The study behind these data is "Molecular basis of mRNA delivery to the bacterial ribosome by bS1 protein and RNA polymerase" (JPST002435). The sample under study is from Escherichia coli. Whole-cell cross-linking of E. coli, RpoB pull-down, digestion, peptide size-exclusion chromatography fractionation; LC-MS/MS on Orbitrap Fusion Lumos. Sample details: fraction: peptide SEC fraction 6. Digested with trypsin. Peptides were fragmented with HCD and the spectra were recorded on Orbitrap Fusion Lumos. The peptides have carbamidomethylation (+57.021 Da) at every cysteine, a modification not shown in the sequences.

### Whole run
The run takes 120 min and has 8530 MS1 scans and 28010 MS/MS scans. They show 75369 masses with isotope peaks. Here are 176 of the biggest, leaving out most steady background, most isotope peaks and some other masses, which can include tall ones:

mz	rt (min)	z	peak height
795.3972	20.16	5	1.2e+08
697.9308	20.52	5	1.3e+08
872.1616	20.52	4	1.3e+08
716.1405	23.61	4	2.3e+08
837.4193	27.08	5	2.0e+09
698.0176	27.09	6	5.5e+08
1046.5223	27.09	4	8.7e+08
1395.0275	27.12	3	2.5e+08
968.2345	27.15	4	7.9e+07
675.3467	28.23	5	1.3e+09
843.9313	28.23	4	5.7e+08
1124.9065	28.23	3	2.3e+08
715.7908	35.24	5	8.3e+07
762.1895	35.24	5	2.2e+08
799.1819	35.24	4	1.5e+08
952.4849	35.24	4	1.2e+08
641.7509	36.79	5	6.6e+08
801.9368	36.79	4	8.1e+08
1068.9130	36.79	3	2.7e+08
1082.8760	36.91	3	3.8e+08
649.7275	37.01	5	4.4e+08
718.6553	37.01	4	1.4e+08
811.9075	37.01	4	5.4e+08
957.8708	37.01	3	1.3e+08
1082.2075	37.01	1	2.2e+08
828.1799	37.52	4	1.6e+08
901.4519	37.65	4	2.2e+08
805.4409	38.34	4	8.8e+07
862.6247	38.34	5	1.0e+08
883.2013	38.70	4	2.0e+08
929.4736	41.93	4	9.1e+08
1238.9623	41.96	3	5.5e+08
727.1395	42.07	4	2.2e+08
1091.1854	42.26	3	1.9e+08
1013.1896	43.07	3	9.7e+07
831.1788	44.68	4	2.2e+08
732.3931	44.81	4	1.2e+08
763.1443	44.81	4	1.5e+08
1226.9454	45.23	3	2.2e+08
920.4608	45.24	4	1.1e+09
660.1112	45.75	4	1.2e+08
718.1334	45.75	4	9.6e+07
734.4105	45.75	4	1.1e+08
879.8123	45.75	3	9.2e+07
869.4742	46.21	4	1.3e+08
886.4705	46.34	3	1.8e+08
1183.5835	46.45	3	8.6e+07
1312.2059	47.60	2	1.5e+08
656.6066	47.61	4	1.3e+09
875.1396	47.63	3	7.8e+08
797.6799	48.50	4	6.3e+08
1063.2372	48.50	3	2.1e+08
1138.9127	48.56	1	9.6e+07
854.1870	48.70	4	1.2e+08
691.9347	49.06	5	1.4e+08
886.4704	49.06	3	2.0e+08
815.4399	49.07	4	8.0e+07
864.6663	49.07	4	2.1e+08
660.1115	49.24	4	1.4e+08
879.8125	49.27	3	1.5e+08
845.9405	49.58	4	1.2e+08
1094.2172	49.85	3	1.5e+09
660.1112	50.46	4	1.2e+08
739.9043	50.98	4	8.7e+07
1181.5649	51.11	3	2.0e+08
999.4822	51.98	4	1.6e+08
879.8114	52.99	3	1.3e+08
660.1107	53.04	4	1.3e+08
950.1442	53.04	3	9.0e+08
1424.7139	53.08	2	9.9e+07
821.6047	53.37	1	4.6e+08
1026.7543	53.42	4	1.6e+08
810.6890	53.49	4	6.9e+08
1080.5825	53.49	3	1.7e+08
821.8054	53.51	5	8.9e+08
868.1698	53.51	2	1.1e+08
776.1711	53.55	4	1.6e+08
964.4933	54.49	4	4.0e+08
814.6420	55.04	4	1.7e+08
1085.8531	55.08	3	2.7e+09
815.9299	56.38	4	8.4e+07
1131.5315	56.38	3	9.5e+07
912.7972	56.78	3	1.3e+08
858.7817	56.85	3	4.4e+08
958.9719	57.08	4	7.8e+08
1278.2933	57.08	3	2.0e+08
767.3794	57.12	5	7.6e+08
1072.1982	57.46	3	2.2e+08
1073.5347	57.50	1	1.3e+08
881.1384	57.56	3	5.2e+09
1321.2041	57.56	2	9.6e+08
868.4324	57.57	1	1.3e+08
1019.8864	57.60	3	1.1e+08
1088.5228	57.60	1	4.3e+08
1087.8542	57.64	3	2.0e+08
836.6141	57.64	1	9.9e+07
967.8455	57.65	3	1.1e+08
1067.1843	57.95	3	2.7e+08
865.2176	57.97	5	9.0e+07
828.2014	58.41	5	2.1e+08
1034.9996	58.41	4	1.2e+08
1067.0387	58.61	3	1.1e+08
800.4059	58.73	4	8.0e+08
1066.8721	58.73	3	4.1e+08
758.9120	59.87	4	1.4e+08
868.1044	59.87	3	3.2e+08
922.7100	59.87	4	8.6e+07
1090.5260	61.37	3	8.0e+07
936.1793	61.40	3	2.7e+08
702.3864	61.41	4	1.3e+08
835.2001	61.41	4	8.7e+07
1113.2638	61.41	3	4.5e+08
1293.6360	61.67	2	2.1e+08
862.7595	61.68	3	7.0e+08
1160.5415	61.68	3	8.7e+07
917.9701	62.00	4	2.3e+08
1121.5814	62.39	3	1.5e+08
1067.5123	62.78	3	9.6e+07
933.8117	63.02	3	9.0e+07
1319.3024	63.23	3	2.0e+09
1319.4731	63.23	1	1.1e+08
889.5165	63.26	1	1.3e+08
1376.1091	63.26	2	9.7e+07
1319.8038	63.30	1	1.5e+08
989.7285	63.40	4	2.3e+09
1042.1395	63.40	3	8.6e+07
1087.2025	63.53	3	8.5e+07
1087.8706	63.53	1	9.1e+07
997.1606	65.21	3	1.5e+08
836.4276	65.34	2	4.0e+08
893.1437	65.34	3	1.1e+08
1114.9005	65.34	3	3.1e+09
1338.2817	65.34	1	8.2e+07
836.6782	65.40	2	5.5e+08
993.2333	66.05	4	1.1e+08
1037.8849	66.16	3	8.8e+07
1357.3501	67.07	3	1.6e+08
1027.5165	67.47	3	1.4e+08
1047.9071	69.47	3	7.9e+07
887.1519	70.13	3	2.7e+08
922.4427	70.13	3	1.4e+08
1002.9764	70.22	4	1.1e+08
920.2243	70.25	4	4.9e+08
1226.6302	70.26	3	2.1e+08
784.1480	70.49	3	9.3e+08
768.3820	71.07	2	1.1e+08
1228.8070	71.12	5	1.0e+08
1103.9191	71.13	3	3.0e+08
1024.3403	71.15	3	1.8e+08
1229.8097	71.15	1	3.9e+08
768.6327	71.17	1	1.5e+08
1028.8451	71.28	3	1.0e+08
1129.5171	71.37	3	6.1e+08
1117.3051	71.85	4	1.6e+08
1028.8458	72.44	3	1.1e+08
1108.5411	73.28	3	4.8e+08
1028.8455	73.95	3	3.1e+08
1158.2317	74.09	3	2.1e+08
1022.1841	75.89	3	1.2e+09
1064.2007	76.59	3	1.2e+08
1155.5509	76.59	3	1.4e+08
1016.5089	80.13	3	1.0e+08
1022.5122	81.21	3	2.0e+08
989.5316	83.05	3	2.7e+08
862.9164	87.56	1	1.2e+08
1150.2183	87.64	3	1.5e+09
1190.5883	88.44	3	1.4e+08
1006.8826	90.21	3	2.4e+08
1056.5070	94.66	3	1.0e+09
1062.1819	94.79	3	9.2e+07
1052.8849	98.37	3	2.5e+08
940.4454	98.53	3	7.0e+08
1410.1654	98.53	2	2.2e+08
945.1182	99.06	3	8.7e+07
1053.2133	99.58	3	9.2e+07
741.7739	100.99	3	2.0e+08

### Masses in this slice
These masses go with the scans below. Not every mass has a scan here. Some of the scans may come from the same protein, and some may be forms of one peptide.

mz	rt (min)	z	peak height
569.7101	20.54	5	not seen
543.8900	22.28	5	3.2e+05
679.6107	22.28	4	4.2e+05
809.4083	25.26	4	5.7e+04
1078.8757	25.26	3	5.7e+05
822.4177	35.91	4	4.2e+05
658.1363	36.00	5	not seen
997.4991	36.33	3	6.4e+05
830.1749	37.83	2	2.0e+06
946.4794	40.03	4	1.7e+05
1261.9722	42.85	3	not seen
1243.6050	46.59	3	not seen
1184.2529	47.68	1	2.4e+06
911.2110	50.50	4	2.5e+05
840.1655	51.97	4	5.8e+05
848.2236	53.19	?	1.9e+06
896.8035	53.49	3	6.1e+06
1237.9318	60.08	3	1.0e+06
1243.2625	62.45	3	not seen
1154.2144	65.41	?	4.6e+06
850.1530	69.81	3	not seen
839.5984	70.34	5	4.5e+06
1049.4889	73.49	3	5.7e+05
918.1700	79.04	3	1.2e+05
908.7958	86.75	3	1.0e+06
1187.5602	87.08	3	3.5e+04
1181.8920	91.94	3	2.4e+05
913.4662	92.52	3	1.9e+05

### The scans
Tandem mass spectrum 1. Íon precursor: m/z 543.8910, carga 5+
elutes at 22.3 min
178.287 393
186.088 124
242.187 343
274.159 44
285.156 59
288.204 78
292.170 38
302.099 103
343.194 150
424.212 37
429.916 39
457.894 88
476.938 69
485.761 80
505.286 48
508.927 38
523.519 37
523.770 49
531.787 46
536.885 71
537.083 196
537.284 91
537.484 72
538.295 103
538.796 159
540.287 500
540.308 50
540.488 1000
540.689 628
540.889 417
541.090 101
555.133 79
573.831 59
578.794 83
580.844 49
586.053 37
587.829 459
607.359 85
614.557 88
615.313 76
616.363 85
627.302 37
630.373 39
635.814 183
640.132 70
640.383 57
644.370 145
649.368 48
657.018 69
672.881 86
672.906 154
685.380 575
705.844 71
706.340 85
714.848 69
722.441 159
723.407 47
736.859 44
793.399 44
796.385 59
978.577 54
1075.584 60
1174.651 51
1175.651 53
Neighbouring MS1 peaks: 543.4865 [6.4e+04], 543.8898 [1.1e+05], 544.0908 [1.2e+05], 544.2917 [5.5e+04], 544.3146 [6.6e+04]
Best candidate: LKDLHPELEVIGTNADDAVPHYLR
Probability correct: 0.90
Protein: Pyridoxal phosphate phosphatase YigL (yigL, Q8X8L6)
Peaks accounted for:
186.088,internal-NA
242.187,b2
288.204,y2
302.099,internal-ADD
343.194,y5++
424.212,y11+++
429.916,b11+++
457.894,y12+++
485.761,y8++
538.295,b9++
540.287,precursor-H2O^5
540.488,precursor-NH3^5
540.689,precursor-NH3^5 iso1
540.889,precursor-NH3^5 iso2
541.090,precursor-NH3^5 iso3
578.794,y10++
587.829,b10++
607.359,b5
627.302,y11-NH3++
635.814,y11++
644.370,b11++
672.881,b12++
685.380,y5
705.844,y13-H2O++
706.340,y13-NH3++
714.848,y13++
723.407,b13++
1075.584,b9
1174.651,b10
1175.651,b10 iso1

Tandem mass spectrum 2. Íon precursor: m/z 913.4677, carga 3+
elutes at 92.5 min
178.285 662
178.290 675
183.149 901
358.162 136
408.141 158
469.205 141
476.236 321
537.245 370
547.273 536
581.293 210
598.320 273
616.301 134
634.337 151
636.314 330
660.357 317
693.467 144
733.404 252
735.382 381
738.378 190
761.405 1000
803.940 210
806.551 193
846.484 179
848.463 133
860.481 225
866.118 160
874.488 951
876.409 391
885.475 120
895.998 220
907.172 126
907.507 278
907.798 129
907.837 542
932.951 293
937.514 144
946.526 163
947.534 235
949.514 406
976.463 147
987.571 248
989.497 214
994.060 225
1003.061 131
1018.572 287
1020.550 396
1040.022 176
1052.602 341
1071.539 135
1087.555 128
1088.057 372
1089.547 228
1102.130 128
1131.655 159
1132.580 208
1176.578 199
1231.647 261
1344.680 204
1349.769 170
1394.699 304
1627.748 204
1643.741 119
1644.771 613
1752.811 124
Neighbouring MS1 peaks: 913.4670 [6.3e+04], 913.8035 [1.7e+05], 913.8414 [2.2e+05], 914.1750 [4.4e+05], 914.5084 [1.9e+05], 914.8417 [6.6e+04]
Best candidate: LANEGIFTQQELYDELLTLADE(+14.02)AK
Probability correct: 0.25
Close rivals: LANEGIFTQQELYDELLTLAD(+14.02)EAK - 0.10
Protein: Chromosome partition protein MukE (mukE, Q8XDG1), if the peptide is right
Peaks accounted for (first sequence):
358.162,internal-DEL
408.141,internal-YDE
476.236,y4
547.273,y5
581.293,b6-NH3
598.320,b6
660.357,y6
761.405,y7
874.488,y8
987.571,y9
1231.647,y11
1344.680,b12
1394.699,y12

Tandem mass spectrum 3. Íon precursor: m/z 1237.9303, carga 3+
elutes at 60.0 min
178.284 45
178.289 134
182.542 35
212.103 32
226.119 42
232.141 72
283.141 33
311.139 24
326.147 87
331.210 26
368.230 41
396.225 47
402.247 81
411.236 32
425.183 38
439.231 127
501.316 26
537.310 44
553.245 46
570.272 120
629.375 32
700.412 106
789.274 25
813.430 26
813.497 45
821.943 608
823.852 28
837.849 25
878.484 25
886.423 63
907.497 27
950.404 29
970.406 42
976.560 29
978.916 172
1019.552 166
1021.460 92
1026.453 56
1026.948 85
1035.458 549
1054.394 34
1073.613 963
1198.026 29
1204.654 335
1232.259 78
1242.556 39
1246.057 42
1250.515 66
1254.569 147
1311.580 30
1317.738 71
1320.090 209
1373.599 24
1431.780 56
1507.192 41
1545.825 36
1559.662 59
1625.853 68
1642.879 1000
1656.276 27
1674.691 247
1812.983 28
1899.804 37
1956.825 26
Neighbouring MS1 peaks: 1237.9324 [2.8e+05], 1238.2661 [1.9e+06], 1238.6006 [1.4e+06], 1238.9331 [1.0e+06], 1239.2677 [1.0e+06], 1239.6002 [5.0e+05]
Best candidate: YFNPVGAHPSGDMGEDPQGIPNNLMPYIAQVAVGR
Probability correct: 0.99
Protein: UDP-glucose 4-epimerase (galE, P09147)
Peaks accounted for:
212.103,internal-NP
226.119,internal-PQ
232.141,y2
283.141,internal-PQG
311.139,b2
326.147,internal-PNN
331.210,y3
396.225,internal-PQGI
402.247,y4
425.183,b3
439.231,internal-IPNN
501.316,y5
537.310,y10++
570.272,internal-PNNLM
629.375,y6
700.412,y7
813.430,y15-NH3++
813.497,y8
821.943,y15++
837.849,b16++
878.484,y16++
886.423,b8
950.404,b18++
970.406,b19-NH3++
976.560,y9
978.916,b19++
1019.552,y19++
1026.453,b20-H2O++
1026.948,b20-NH3++
1035.458,b20++
1073.613,y10
1198.026,b23++
1204.654,y11
1232.259,precursor-NH3+++
1242.556,b12
1246.057,b24-NH3++
1254.569,b24++
1311.580,b25-NH3++
1317.738,y12
1320.090,b25++
1373.599,b13
1431.780,y13
1545.825,y14
1559.662,b15
1625.853,y15-NH3
1642.879,y15
1674.691,b16
1812.983,y17
1899.804,b18
1956.825,b19

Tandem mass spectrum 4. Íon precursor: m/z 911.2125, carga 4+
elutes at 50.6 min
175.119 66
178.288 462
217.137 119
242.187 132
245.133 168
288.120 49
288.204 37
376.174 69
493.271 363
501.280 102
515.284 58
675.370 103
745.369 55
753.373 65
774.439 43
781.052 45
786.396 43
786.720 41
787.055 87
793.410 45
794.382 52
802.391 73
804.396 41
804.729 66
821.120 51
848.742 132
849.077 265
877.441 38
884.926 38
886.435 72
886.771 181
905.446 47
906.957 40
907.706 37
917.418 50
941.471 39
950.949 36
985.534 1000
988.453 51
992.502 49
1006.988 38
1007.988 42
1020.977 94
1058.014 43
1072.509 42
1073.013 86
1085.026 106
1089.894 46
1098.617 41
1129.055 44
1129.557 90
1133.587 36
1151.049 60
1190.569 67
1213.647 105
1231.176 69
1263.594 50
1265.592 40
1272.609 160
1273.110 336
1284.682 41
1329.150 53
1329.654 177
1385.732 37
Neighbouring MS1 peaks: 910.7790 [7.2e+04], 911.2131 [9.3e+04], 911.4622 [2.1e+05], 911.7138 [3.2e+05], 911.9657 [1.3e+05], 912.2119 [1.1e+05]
Best candidate: DNLEIKSYMITSNGARVHDLDGNLIFAHNLDR
Probability correct: 0.60
Protein: Pyridoxal phosphate phosphatase YigL (yigL, Q8X8L6), if the peptide is right
Peaks accounted for:
175.119,y1
493.271,y8++
753.373,b20+++
848.742,b23+++
849.077,b23+++ iso1
886.435,b24+++
886.771,b24+++ iso1
906.957,precursor-NH3++++
985.534,y8
1006.988,b18-NH3++
1073.013,b19++
1098.617,y9
1129.557,b20++
1190.569,b10-NH3
1263.594,b23-H2O++
1272.609,b23++
1273.110,b23++ iso1
1329.150,b24++

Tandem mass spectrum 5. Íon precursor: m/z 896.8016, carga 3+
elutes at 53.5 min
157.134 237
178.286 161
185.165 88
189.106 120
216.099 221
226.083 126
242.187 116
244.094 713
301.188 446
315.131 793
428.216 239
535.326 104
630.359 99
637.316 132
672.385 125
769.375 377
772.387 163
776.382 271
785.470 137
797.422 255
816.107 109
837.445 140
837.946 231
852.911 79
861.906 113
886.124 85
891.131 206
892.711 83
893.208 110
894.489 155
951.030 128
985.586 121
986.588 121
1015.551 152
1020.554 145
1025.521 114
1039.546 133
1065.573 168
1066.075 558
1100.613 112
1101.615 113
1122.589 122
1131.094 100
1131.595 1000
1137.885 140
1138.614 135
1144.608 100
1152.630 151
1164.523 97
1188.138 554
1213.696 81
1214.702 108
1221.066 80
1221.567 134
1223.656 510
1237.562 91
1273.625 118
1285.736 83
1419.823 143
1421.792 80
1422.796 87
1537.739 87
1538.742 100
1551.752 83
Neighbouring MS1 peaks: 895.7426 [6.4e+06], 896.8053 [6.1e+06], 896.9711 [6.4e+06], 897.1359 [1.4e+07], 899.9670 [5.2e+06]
Best candidate: NEALMTEILHDHAIDTVIHFAGLK
Probability correct: 0.99
Protein: UDP-glucose 4-epimerase (galE, P09147)
Peaks accounted for:
216.099,a2
226.083,b2-H2O
242.187,y2-H2O
244.094,b2
315.131,b3
428.216,b4
535.326,y5
672.385,y6
785.470,y7
837.445,y15++
837.946,y15++ iso1
891.131,precursor-NH3+++
985.586,y9
986.588,y9 iso1
1065.573,y19++
1100.613,y10
1101.615,y10 iso1
1122.589,y20-NH3++
1131.094,y20++
1213.696,y11
1214.702,y11 iso1
1421.792,y13
1422.796,y13 iso1

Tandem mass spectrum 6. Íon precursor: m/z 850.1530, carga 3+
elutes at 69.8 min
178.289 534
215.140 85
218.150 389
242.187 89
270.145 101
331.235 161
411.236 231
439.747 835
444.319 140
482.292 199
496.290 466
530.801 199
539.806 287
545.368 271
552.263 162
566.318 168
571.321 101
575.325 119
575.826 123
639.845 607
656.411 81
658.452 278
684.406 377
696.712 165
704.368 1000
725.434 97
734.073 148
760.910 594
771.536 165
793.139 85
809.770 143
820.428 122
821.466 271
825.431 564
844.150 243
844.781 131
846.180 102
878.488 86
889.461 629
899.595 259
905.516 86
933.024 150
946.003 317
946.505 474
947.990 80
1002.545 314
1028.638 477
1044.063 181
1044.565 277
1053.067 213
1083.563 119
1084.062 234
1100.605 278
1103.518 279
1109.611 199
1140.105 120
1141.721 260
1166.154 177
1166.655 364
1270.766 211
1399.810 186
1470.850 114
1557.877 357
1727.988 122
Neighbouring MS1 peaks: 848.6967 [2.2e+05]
Best candidate: TRAEILHGISAEELEQLITLIAK
Probability correct: 0.99
Protein: Transcriptional regulator SlyA (slyA, P0A8W3)
Peaks accounted for:
215.140,internal-IT
218.150,y2
331.235,y3
411.236,b7++
439.747,b8++
444.319,y4
496.290,b9++
530.801,b10-H2O++
539.806,b10++
545.368,y5
566.318,b11-H2O++
571.321,b5
575.325,b11++
575.826,b11++ iso1
639.845,b12++
656.411,a6
658.452,y6
684.406,b6
704.368,b13++
760.910,b14++
771.536,y7
821.466,b7
825.431,b15++
844.150,precursor-H2O+++
878.488,b8
889.461,b16++
899.595,y8
933.024,y17++
946.003,b17++
946.505,b17++ iso1
1002.545,b18++
1028.638,y9
1044.063,b19-H2O++
1044.565,b19-NH3++
1053.067,b19++
1100.605,b20-H2O++
1109.611,b20++
1141.721,y10
1166.154,b21++
1166.655,b21++ iso1
1270.766,y11
1399.810,y12
1470.850,y13
1557.877,y14
1727.988,y16

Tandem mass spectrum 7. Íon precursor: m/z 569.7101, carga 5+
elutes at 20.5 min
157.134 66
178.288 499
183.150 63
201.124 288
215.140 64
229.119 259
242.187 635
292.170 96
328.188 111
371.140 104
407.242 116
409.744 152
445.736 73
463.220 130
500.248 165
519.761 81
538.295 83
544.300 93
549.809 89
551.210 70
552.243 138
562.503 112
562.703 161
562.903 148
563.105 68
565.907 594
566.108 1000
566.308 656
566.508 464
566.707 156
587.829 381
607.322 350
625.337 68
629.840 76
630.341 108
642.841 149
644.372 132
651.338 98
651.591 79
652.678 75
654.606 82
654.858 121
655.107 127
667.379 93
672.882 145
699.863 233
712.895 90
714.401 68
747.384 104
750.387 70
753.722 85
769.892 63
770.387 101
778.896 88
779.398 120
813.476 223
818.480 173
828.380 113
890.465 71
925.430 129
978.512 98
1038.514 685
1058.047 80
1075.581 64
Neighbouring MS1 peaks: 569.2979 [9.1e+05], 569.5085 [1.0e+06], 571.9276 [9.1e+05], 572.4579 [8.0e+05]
Best candidate: LKDLHPELEVIGTNADDAVPHYLRK via the M+1 peak
Probability correct: 0.90
Protein: Pyridoxal phosphate phosphatase YigL (yigL, Q8X8L6)
Peaks accounted for:
201.124,internal-DL-CO
229.119,internal-DL
242.187,b2
407.242,y6++
538.295,b9++
544.300,b15+++
549.809,y9++
565.907,precursor-H2O^5
566.108,precursor-NH3^5
566.308,precursor-NH3^5 iso1
566.508,precursor-NH3^5 iso2
566.707,precursor-NH3^5 iso3
587.829,b10++
607.322,y10++
642.841,y11++
644.372,b11++
672.882,b12++
699.863,y12++
714.401,b13-H2O++
750.387,y13++
769.892,y14-H2O++
770.387,y14-NH3++
778.896,y14++
779.398,y14++ iso1
813.476,y6
1075.581,b9

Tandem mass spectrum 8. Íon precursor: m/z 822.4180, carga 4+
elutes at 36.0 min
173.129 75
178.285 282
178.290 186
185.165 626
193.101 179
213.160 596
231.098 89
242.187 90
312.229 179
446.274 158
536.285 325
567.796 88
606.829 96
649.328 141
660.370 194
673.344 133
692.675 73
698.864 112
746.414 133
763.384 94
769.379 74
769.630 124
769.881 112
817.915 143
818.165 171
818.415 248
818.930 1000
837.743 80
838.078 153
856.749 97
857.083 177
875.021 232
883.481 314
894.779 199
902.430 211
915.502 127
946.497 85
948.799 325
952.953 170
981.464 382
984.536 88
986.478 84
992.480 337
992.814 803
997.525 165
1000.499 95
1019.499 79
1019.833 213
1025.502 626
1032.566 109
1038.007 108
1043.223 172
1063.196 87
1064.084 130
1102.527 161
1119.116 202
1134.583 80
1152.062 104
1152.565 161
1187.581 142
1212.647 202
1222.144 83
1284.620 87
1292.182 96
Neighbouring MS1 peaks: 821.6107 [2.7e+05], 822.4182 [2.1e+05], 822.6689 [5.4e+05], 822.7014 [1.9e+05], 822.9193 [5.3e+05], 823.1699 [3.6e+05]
Best candidate: VLVMYLGHAVELGTYDEVYHNPLHPYTR
Probability correct: 0.99
Protein: Oligopeptide transport ATP-binding protein OppF (oppF, P77737)
Peaks accounted for:
185.165,a2
213.160,b2
312.229,b3
536.285,y4
567.796,y9++
606.829,b11++
649.328,y10++
673.344,y5
698.864,y11++
763.384,y12++
769.379,y26++++
769.630,y26++++ iso1
769.881,y26++++ iso2
817.915,precursor-H2O++++
818.165,precursor-NH3++++
818.415,precursor-NH3++++ iso1
837.743,y21+++
838.078,y21+++ iso1
856.749,y22+++
857.083,y22+++ iso1
883.481,y7
902.430,y14++
948.799,y24+++
952.953,y15++
981.464,y16++
984.536,b9
992.480,y25+++
992.814,y25+++ iso1
997.525,y8
1025.502,y26+++
1038.007,y17++
1063.196,y27+++
1102.527,y18++
1134.583,y9
1152.062,y19++
1152.565,y19++ iso1
1187.581,y20++
1212.647,b11
1284.620,y22++

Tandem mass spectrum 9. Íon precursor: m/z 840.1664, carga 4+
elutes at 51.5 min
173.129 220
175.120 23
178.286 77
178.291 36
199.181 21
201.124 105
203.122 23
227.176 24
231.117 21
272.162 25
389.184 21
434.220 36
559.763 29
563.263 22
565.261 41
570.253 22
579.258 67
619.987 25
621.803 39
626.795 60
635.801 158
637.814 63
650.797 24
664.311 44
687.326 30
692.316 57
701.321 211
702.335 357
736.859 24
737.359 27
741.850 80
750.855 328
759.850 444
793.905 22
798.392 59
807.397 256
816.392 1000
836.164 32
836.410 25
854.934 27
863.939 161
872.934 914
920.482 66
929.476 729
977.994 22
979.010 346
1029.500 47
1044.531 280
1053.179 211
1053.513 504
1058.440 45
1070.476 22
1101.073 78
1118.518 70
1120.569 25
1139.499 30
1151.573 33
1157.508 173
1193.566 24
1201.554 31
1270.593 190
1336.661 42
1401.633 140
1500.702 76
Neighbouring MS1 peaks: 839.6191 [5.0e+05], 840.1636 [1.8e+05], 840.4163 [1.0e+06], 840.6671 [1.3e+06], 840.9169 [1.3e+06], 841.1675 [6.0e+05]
Best candidate: SIAYNHPDCVLMVLLIDERPEEVTEMQR
Probability correct: 0.99
Protein: Transcription termination factor Rho (rho, P0AG32)
Peaks accounted for:
173.129,a2
175.120,y1
199.181,internal-LL-CO
201.124,b2
203.122,internal-MV-CO
227.176,internal-LL
231.117,internal-MV
272.162,b3
434.220,y3
559.763,y9++
563.263,y4
570.253,b10-H2O++
579.258,b10++
619.987,y15+++
626.795,b11-H2O++
635.801,b11++
637.814,y10++
664.311,y5
692.316,b12-H2O++
701.321,b12++
702.335,y11++
741.850,b13-H2O++
750.855,b13++
759.850,y12++
798.392,b14-H2O++
807.397,b14++
816.392,y13++
854.934,b15-H2O++
863.939,b15++
872.934,y14++
920.482,b16++
929.476,y15++
977.994,b17++
979.010,y16++
1029.500,y25+++
1044.531,y17++
1053.179,y26+++
1053.513,y26+++ iso1
1058.440,b9
1101.073,y18++
1118.518,y9
1120.569,b19++
1139.499,b10-H2O
1157.508,b10
1270.593,b11
1336.661,y22++
1401.633,b12
1500.702,b13

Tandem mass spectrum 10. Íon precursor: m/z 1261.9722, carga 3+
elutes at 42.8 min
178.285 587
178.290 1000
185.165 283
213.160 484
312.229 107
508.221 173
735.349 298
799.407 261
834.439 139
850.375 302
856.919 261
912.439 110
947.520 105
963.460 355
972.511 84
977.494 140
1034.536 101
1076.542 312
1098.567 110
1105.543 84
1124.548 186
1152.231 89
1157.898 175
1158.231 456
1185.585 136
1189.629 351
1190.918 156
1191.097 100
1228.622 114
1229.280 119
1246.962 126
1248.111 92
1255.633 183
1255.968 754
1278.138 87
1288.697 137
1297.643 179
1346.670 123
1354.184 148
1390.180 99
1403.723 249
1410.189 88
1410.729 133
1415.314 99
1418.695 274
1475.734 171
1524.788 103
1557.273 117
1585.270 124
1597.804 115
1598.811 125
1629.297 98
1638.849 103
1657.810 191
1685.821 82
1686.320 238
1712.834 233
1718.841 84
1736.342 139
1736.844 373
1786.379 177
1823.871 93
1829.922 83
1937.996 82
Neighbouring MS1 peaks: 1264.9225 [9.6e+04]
Best candidate: VLVTGGSGYIGSHTCVQLLQN(+0.98)GHDVIILDNLCNSK via the M+1 peak
Probability correct: 0.90
Protein: UDP-glucose 4-epimerase (galE, P09147)
Peaks accounted for:
185.165,a2
213.160,b2
312.229,b3
508.221,y4
735.349,y6
799.407,y14++
834.439,b9
850.375,y7
856.919,y15++
912.439,y16-NH3++
947.520,b10
963.460,y8
977.494,y17++
1076.542,y9
1157.898,y32+++
1158.231,y32+++ iso1
1189.629,y10
1190.918,y33+++
1228.622,y34+++
1248.111,b24++
1255.633,precursor-H2O+++
1255.968,precursor-NH3+++
1278.138,y22++
1288.697,y11
1297.643,b25++
1346.670,y23++
1354.184,b26++
1390.180,y24++
1403.723,y12
1410.189,y25-NH3++
1410.729,b27++
1418.695,y25++
1524.788,b29++
1585.270,y28++
1597.804,y14
1598.811,y14 iso1
1685.821,y31++
1686.320,y31++ iso1
1712.834,y15
1736.342,y32++
1736.844,y32++ iso1
1823.871,y16-NH3
1829.922,b18

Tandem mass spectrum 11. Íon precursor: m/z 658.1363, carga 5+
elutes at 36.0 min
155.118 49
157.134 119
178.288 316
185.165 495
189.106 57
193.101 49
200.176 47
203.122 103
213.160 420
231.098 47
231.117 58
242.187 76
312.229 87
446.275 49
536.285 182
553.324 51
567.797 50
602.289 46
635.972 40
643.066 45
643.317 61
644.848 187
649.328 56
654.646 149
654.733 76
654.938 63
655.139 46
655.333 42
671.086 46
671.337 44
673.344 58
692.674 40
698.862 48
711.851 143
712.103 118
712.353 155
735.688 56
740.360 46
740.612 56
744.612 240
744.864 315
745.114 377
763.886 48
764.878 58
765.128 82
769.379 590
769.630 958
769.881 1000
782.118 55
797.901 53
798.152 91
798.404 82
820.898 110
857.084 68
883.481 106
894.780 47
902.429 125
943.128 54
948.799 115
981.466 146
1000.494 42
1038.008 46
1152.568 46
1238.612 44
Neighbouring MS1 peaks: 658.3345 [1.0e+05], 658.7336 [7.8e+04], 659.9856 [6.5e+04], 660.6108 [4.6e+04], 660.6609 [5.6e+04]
The same neutral mass as scan 8, at another charge and at about the same time. The peaks in common include that scan's y7, y9++, y10++, y11++, y14++, y16++, y17++ and y24+++.
Best candidate: VLVMYLGHAVELGTYDEVYHNPLHPYTR
Probability correct: 0.90
Protein: Oligopeptide transport ATP-binding protein OppF (oppF, P77737)
Peaks accounted for:
185.165,a2
213.160,b2
312.229,b3
536.285,y4
567.797,y9++
649.328,y10++
654.646,y16+++
654.733,precursor-NH3^5
654.938,precursor-NH3^5 iso1
655.139,precursor-NH3^5 iso2
655.333,y5-H2O
673.344,y5
698.862,y11++
820.898,y13++
883.481,y7
902.429,y14++
948.799,y24+++
981.466,y16++
1038.008,y17++

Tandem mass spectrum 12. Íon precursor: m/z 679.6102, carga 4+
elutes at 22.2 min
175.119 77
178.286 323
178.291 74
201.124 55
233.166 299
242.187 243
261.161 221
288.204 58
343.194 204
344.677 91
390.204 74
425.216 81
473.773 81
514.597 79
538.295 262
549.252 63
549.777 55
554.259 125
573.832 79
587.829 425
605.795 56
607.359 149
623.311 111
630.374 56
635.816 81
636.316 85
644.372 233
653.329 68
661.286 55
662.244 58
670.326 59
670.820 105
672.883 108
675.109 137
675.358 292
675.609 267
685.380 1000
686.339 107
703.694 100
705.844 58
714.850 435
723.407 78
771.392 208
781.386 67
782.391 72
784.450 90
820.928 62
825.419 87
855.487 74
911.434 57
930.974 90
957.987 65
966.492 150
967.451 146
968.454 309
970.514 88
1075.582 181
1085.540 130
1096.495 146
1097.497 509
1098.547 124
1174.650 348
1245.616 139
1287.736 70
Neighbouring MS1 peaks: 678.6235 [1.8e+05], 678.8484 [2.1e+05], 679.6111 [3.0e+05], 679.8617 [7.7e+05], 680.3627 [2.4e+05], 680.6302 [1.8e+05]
Same neutral mass as scan 1, at another charge and at about the same time. Recurring here: that scan's b11++, b12++, b13++, y2, y5, y5++, y11++ and y13++.
Best candidate: LKDLHPELEVIGTNADDAVPHYLR
Probability correct: 0.99
Protein: Pyridoxal phosphate phosphatase YigL (yigL, Q8X8L6)
Peaks accounted for:
175.119,y1
242.187,b2
288.204,y2
343.194,y5++
473.773,b8++
514.597,y14+++
538.295,b9++
587.829,b10++
607.359,b5
635.816,y11++
636.316,y11++ iso1
644.372,b11++
672.883,b12++
675.109,precursor-H2O++++
675.358,precursor-NH3++++
675.609,precursor-NH3++++ iso1
685.380,y5
686.339,y12++
703.694,y19+++
705.844,y13-H2O++
714.850,y13++
723.407,b13++
771.392,y14++
784.450,y6
820.928,y15++
825.419,y22+++
855.487,y7
930.974,b17++
957.987,b18-NH3++
966.492,b18++
970.514,y8
1075.582,b9
1085.540,y9
1174.650,b10
1287.736,b11

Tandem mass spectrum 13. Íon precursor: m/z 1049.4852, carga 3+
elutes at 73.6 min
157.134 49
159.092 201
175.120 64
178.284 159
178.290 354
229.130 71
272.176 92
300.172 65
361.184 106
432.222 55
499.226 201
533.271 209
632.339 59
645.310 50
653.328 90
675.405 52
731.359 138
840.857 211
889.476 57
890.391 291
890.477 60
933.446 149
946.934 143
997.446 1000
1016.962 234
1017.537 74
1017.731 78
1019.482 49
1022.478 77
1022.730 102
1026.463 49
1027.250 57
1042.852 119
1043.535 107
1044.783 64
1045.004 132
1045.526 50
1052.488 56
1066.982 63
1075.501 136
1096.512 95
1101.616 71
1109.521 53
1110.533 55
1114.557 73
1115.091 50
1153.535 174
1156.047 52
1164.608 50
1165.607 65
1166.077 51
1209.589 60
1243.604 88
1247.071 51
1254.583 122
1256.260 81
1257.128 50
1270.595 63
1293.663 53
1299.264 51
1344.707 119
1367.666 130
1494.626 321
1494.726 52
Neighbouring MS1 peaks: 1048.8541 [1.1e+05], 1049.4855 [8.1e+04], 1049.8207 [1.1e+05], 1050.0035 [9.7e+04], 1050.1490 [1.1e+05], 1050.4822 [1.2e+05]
Best candidate: LPMNFQPYDSDADWVITGVPFDM(+15.99)ATSGR
Probability correct: 0.90
Protein: Agmatinase (speB, P60652)
Peaks accounted for:
159.092,imm. W
175.120,y1
499.226,y9++
731.359,b6
933.446,y9-CH4SO
997.446,y9
1096.512,y10
1153.535,y11
1254.583,y12
1367.666,y13
1494.626,b13

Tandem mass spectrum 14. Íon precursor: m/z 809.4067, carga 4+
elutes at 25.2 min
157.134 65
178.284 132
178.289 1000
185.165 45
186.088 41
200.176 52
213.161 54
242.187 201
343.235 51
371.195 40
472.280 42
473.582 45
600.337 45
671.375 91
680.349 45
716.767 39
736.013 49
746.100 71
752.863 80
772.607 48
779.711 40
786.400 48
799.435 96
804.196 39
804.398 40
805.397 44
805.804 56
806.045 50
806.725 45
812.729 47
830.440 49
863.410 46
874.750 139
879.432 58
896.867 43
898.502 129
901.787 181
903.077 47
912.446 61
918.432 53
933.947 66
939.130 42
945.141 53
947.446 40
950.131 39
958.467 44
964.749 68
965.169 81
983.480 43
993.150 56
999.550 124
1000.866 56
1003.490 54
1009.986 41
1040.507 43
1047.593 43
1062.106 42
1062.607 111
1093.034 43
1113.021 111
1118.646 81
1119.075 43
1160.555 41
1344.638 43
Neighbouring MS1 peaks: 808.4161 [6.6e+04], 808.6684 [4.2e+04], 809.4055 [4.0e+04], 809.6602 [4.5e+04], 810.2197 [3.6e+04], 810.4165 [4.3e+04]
Best candidate: EQTPEKETEVQNEQPVVEEIVQAQEPVK
Probability correct: 0.90
Protein: Signal recognition particle receptor FtsY (ftsY, P10121)
Peaks accounted for:
343.235,y3
472.280,y4
600.337,y5
671.375,y6
799.435,y7
898.502,y8
933.947,b16++
983.480,b17++
1160.555,b20-NH3++

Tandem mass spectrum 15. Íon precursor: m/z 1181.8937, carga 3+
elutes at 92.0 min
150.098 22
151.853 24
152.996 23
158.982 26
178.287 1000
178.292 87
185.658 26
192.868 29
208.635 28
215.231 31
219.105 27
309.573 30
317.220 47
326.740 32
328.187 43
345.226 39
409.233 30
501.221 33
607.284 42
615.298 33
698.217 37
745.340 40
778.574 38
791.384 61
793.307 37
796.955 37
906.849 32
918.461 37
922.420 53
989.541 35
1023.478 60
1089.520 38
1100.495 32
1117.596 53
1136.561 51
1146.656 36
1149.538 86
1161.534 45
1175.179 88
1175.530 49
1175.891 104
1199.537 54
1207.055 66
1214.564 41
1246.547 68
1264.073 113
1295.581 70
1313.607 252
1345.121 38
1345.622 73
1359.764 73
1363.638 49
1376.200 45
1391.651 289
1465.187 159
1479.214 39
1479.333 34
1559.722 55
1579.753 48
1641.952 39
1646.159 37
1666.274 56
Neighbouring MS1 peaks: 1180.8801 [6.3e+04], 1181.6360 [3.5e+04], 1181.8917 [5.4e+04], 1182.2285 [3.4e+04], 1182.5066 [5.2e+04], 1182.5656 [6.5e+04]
Best candidate: DIASDLFGVVNDNPDIITNVYRDDEWFMNR
Probability correct: 0.60
Protein: Pyridoxal phosphate phosphatase YigL (yigL, Q8X8L6), if the peptide is right
Peaks accounted for:
615.298,b6
918.461,b9
1149.538,y18++
1175.891,precursor-H2O+++
1207.055,y19++
1264.073,y20++
1313.607,y21++
1391.651,y23++
1465.187,y24++

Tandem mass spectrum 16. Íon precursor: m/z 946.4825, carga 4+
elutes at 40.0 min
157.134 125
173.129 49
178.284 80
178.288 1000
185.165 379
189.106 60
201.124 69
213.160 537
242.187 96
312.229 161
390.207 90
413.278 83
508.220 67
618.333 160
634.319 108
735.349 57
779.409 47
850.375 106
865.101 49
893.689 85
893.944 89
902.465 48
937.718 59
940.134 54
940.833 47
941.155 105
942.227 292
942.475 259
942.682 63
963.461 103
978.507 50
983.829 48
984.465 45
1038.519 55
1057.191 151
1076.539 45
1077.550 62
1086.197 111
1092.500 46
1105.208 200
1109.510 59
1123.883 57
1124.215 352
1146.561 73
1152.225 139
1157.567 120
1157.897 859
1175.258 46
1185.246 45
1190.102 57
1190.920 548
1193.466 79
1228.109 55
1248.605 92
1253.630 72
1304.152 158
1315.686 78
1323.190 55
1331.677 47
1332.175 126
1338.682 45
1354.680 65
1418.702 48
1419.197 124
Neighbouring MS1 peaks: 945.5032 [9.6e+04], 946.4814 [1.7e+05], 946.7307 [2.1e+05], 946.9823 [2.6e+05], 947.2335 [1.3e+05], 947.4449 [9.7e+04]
Best candidate: VLVTGGSGYIGSHTCVQLLQNGHDVIILDNLCNSK via the M+1 peak
Probability correct: 0.40
Close rivals: VLVTGGSGYIGSHTCVQLLQN(+0.98)GHDVIILDNLCNSK - 0.40
Protein: UDP-glucose 4-epimerase (galE, P09147), if the peptide is right
Peaks accounted for (first sequence):
185.165,a2
213.160,b2
312.229,b3
413.278,b4
508.220,y4
735.349,y6
850.375,y7
865.101,b25+++
963.461,y8
1076.539,y9
1077.550,y9 iso1
1123.883,y31+++
1124.215,y31+++ iso1
1157.567,y32+++
1157.897,y32+++ iso1
1190.102,b23++

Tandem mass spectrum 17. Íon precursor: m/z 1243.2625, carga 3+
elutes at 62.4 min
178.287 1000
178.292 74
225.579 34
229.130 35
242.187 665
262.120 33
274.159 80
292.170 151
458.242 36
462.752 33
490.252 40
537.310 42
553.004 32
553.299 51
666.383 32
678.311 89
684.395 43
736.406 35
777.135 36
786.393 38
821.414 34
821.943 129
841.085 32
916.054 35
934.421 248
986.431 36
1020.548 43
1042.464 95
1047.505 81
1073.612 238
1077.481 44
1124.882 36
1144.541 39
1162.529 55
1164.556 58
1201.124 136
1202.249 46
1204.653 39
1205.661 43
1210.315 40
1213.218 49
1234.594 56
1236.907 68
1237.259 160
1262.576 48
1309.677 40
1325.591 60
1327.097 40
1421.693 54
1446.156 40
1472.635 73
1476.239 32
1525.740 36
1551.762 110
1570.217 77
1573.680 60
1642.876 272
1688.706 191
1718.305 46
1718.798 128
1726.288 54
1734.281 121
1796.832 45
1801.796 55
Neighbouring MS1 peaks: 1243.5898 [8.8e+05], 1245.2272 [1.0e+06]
Against scan 3, this peptide measures about 16.00 Da heavier. Recurring here: that scan's y10, y10++, y11, y15 and y15++. Moved by the same mass, divided by the ion's charge: scan 3's b24++ to 1262.576.
Best candidate: YFNPVGAHPSGDM(+15.99)GEDPQGIPNNLMPYIAQVAVGR
Probability correct: 0.60
Protein: UDP-glucose 4-epimerase (galE, P09147), if the peptide is right
Peaks accounted for:
537.310,y10++
821.943,y15++
1073.612,y10
1204.653,y11
1205.661,y11 iso1
1237.259,precursor-H2O+++
1262.576,b24++
1325.591,b13-CH4SO
1421.693,y27++
1525.740,y29++
1642.876,y15

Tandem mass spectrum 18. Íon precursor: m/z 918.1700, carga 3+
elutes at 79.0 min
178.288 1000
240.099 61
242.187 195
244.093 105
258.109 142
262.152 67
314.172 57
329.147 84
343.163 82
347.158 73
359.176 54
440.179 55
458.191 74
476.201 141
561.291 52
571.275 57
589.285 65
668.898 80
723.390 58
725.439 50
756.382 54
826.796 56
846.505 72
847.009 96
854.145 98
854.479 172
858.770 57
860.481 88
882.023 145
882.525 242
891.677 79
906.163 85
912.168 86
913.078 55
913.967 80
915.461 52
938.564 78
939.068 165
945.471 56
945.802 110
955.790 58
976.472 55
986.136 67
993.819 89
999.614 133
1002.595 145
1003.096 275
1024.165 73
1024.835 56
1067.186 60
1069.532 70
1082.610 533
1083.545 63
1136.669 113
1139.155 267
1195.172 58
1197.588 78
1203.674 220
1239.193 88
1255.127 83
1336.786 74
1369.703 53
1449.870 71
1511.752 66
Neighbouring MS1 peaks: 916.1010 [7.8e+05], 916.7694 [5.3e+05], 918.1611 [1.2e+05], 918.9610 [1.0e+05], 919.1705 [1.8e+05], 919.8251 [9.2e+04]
Best candidate: SSTAELCQLAEILSLHPISLSLLEK
Probability correct: 0.99
Protein: Uncharacterized protein YciW (yciW, P76035)
Peaks accounted for:
258.109,b3-H2O
314.172,internal-AEL
329.147,b4-H2O
347.158,b4
458.191,b5-H2O
476.201,b5
561.291,a6
571.275,b6-H2O
589.285,b6
668.898,y12++
725.439,y13++
846.505,y15++
847.009,y15++ iso1
882.023,y16++
882.525,y16++ iso1
912.168,precursor-H2O+++
938.564,y17++
939.068,y17++ iso1
999.614,y9
1002.595,y18++
1003.096,y18++ iso1
1082.610,y19++
1136.669,y10
1139.155,y20++
1203.674,y21++
1336.786,y12
1449.870,y13

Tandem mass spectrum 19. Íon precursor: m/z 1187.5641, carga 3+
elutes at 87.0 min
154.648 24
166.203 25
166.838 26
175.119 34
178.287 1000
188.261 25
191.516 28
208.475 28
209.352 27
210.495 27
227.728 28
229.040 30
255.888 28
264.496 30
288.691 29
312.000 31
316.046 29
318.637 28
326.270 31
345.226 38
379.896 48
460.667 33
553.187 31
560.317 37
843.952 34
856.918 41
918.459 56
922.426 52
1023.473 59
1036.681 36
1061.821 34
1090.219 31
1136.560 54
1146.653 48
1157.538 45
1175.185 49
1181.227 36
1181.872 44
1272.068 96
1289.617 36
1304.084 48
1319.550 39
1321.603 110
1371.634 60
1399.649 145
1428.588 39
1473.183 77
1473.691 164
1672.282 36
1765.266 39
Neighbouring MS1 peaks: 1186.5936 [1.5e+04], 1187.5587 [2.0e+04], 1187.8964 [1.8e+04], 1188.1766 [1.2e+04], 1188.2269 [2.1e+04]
Best candidate: DIASDLFGVVNDNPDIITNVYRDDEWFM(+15.99)NR via the M+1 peak
Probability correct: 0.55
Protein: Pyridoxal phosphate phosphatase YigL (yigL, Q8X8L6), if the peptide is right
Peaks accounted for:
175.119,y1
918.459,b9
1157.538,y18++
1181.227,precursor-H2O+++
1272.068,y20++
1321.603,y21++
1399.649,y23++
1473.183,y24++
1473.691,y24++ iso1

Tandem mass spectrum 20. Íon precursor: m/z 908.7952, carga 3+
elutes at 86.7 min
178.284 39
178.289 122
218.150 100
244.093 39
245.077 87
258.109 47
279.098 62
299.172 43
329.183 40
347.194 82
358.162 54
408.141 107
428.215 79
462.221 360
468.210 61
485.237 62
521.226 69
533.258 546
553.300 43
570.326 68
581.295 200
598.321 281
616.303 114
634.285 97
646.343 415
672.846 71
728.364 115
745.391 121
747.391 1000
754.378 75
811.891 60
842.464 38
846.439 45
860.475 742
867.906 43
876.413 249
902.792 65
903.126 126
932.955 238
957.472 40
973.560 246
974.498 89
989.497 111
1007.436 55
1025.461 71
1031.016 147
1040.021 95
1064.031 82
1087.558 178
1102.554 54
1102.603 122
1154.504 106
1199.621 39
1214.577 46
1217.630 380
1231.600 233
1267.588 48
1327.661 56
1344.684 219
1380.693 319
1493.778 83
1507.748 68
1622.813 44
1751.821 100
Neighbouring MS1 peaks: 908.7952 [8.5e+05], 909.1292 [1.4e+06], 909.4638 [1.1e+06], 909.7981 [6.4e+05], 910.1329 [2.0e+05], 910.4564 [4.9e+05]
Best candidate: LANEGIFTQQELYDELLTLADEAK
Probability correct: 0.99
Protein: Chromosome partition protein MukE (mukE, Q8XDG1)
Peaks accounted for:
218.150,y2
244.093,internal-NE
245.077,internal-DE
258.109,internal-QE
279.098,internal-YD
299.172,b3
329.183,y3-H2O
347.194,y3
358.162,internal-DEL
408.141,internal-YDE
428.215,b4
462.221,y4
468.210,b5-NH3
485.237,b5
521.226,internal-ELYD
533.258,y5
570.326,a6
581.295,b6-NH3
598.321,b6
646.343,y6
728.364,b7-NH3
745.391,b7
747.391,y7
842.464,y8-H2O
846.439,b8
860.475,y8
902.792,precursor-H2O+++
903.126,precursor-NH3+++
957.472,b9-NH3
973.560,y9
974.498,b9
1064.031,y18++
1102.554,b10
1102.603,y10
1199.621,y11-H2O
1214.577,b11-NH3
1217.630,y11
1231.600,b11
1327.661,b12-NH3
1344.684,b12
1380.693,y12
1493.778,y13
1507.748,b13
1622.813,y14
1751.821,b15

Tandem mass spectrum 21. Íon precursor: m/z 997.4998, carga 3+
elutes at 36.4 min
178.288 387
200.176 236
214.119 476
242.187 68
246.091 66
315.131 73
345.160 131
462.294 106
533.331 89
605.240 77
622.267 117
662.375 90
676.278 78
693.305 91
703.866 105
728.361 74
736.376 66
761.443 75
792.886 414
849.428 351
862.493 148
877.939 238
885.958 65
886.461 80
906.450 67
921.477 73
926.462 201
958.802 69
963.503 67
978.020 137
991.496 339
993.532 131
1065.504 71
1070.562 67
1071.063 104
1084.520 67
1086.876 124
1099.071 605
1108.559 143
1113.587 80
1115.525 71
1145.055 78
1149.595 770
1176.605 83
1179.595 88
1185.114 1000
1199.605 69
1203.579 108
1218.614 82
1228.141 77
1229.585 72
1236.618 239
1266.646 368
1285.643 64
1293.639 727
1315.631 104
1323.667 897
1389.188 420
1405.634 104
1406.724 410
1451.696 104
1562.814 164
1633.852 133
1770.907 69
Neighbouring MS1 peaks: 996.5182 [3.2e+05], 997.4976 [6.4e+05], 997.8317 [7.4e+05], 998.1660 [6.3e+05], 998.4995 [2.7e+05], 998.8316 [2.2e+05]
Best candidate: VNMGGYATGNALAHAGVIGGADMTVEATLTK
Probability correct: 0.99
Protein: L-asparaginase 1 (ansA, P0A963)
Peaks accounted for:
214.119,b2
246.091,internal-NM
345.160,b3
462.294,y4
533.331,y5
605.240,b6-NH3
622.267,b6
662.375,y6
676.278,b7-NH3
693.305,b7
703.866,y14++
761.443,y7
792.886,b17++
849.428,b18++
862.493,y8
877.939,b19++
885.958,y18++
886.461,y18++ iso1
906.450,b20++
921.477,y19++
926.462,y29+++
978.020,y20++
991.496,precursor-H2O+++
993.532,y9
1070.562,y22++
1071.063,y22++ iso1
1099.071,y23++
1108.559,y10
1115.525,b24++
1149.595,y24++
1176.605,y25-NH3++
1179.595,y11
1185.114,y25++
1218.614,y12-H2O
1229.585,b26++
1236.618,y12
1266.646,y26++
1293.639,y13
1315.631,b28++
1323.667,y28++
1389.188,y29++
1406.724,y14
1562.814,y16
1633.852,y17
1770.907,y18

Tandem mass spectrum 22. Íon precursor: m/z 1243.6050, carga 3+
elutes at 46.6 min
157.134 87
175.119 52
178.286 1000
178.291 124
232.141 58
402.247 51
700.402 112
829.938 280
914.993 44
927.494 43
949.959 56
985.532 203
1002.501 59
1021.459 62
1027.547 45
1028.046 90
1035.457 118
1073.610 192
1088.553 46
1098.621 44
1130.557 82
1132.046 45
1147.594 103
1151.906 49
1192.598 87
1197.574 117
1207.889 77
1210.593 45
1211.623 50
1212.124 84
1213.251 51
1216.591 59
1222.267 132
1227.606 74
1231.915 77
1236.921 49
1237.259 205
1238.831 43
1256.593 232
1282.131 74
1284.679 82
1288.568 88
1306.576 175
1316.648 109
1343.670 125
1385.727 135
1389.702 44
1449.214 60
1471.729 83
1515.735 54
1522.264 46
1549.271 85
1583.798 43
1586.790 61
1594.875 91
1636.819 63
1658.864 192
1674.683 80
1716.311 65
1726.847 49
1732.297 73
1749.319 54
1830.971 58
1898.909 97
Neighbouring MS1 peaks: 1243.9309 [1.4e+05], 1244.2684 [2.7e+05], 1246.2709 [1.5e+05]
Best candidate: YFNPVGAHPSGDMGEDPQGIPNNLM(+15.99)PYIAQVAVGR via the M+1 peak
Probability correct: 0.60
Protein: UDP-glucose 4-epimerase (galE, P09147), if the peptide is right
Peaks accounted for:
175.119,y1
232.141,y2
402.247,y4
829.938,y15++
914.993,y17++
1027.547,y19++
1028.046,y19++ iso1
1035.457,b20++
1073.610,y10
1237.259,precursor-H2O+++
1594.875,y15-CH4SO
1658.864,y15
1674.683,b16

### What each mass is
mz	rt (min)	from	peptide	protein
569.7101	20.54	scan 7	LKDLHPELEVIGTNADDAVPHYLRK via the M+1 peak	yigL
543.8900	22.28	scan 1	LKDLHPELEVIGTNADDAVPHYLR	yigL
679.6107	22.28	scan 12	LKDLHPELEVIGTNADDAVPHYLR	yigL
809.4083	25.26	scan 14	EQTPEKETEVQNEQPVVEEIVQAQEPVK	ftsY
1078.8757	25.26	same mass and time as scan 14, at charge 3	EQTPEKETEVQNEQPVVEEIVQAQEPVK	ftsY
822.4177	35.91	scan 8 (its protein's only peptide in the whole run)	VLVMYLGHAVELGTYDEVYHNPLHPYTR	oppF (rests on one peptide)
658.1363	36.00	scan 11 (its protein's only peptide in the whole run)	VLVMYLGHAVELGTYDEVYHNPLHPYTR	oppF (rests on one peptide)
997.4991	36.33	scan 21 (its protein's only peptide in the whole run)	VNMGGYATGNALAHAGVIGGADMTVEATLTK	ansA (rests on one peptide)
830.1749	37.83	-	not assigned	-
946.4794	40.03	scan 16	VLVTGGSGYIGSHTCVQLLQNGHDVIILDNLCNSK via the M+1 peak (only a guess)	galE, if the peptide is right
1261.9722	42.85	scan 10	VLVTGGSGYIGSHTCVQLLQN(+0.98)GHDVIILDNLCNSK via the M+1 peak	galE
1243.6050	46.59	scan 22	YFNPVGAHPSGDMGEDPQGIPNNLM(+15.99)PYIAQVAVGR via the M+1 peak (uncertain)	galE, if the peptide is right
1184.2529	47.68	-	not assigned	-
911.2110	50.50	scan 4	DNLEIKSYMITSNGARVHDLDGNLIFAHNLDR (uncertain)	yigL, if the peptide is right
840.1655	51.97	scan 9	SIAYNHPDCVLMVLLIDERPEEVTEMQR	rho
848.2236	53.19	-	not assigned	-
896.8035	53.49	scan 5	NEALMTEILHDHAIDTVIHFAGLK	galE
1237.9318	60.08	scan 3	YFNPVGAHPSGDMGEDPQGIPNNLMPYIAQVAVGR	galE
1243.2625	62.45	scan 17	YFNPVGAHPSGDM(+15.99)GEDPQGIPNNLMPYIAQVAVGR (uncertain)	galE, if the peptide is right
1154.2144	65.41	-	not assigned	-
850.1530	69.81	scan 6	TRAEILHGISAEELEQLITLIAK	slyA
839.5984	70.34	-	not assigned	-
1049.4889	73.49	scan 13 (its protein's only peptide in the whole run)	LPMNFQPYDSDADWVITGVPFDM(+15.99)ATSGR	speB (rests on one peptide)
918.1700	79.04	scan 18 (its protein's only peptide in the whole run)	SSTAELCQLAEILSLHPISLSLLEK	yciW (rests on one peptide)
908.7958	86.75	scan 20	LANEGIFTQQELYDELLTLADEAK	mukE
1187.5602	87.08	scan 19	DIASDLFGVVNDNPDIITNVYRDDEWFM(+15.99)NR via the M+1 peak (uncertain)	yigL, if the peptide is right
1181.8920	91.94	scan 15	DIASDLFGVVNDNPDIITNVYRDDEWFMNR (uncertain)	yigL, if the peptide is right
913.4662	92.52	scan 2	LANEGIFTQQELYDELLTLADE(+14.02)AK (only a guess)	mukE, if the peptide is right

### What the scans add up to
- Scans 1, 7 and 12: 2 peptides of Pyridoxal phosphate phosphatase YigL (yigL, Q8X8L6). These scans cover residues 238-262 of its 266 residues. Scans 4, 15 and 19 may belong here too.
- Scans 3, 5 and 10: 3 peptides of UDP-glucose 4-epimerase (galE, P09147). These scans cover residues 3-37, 61-84 and 177-211 of its 338 residues. Scans 16, 17 and 22 may belong here too.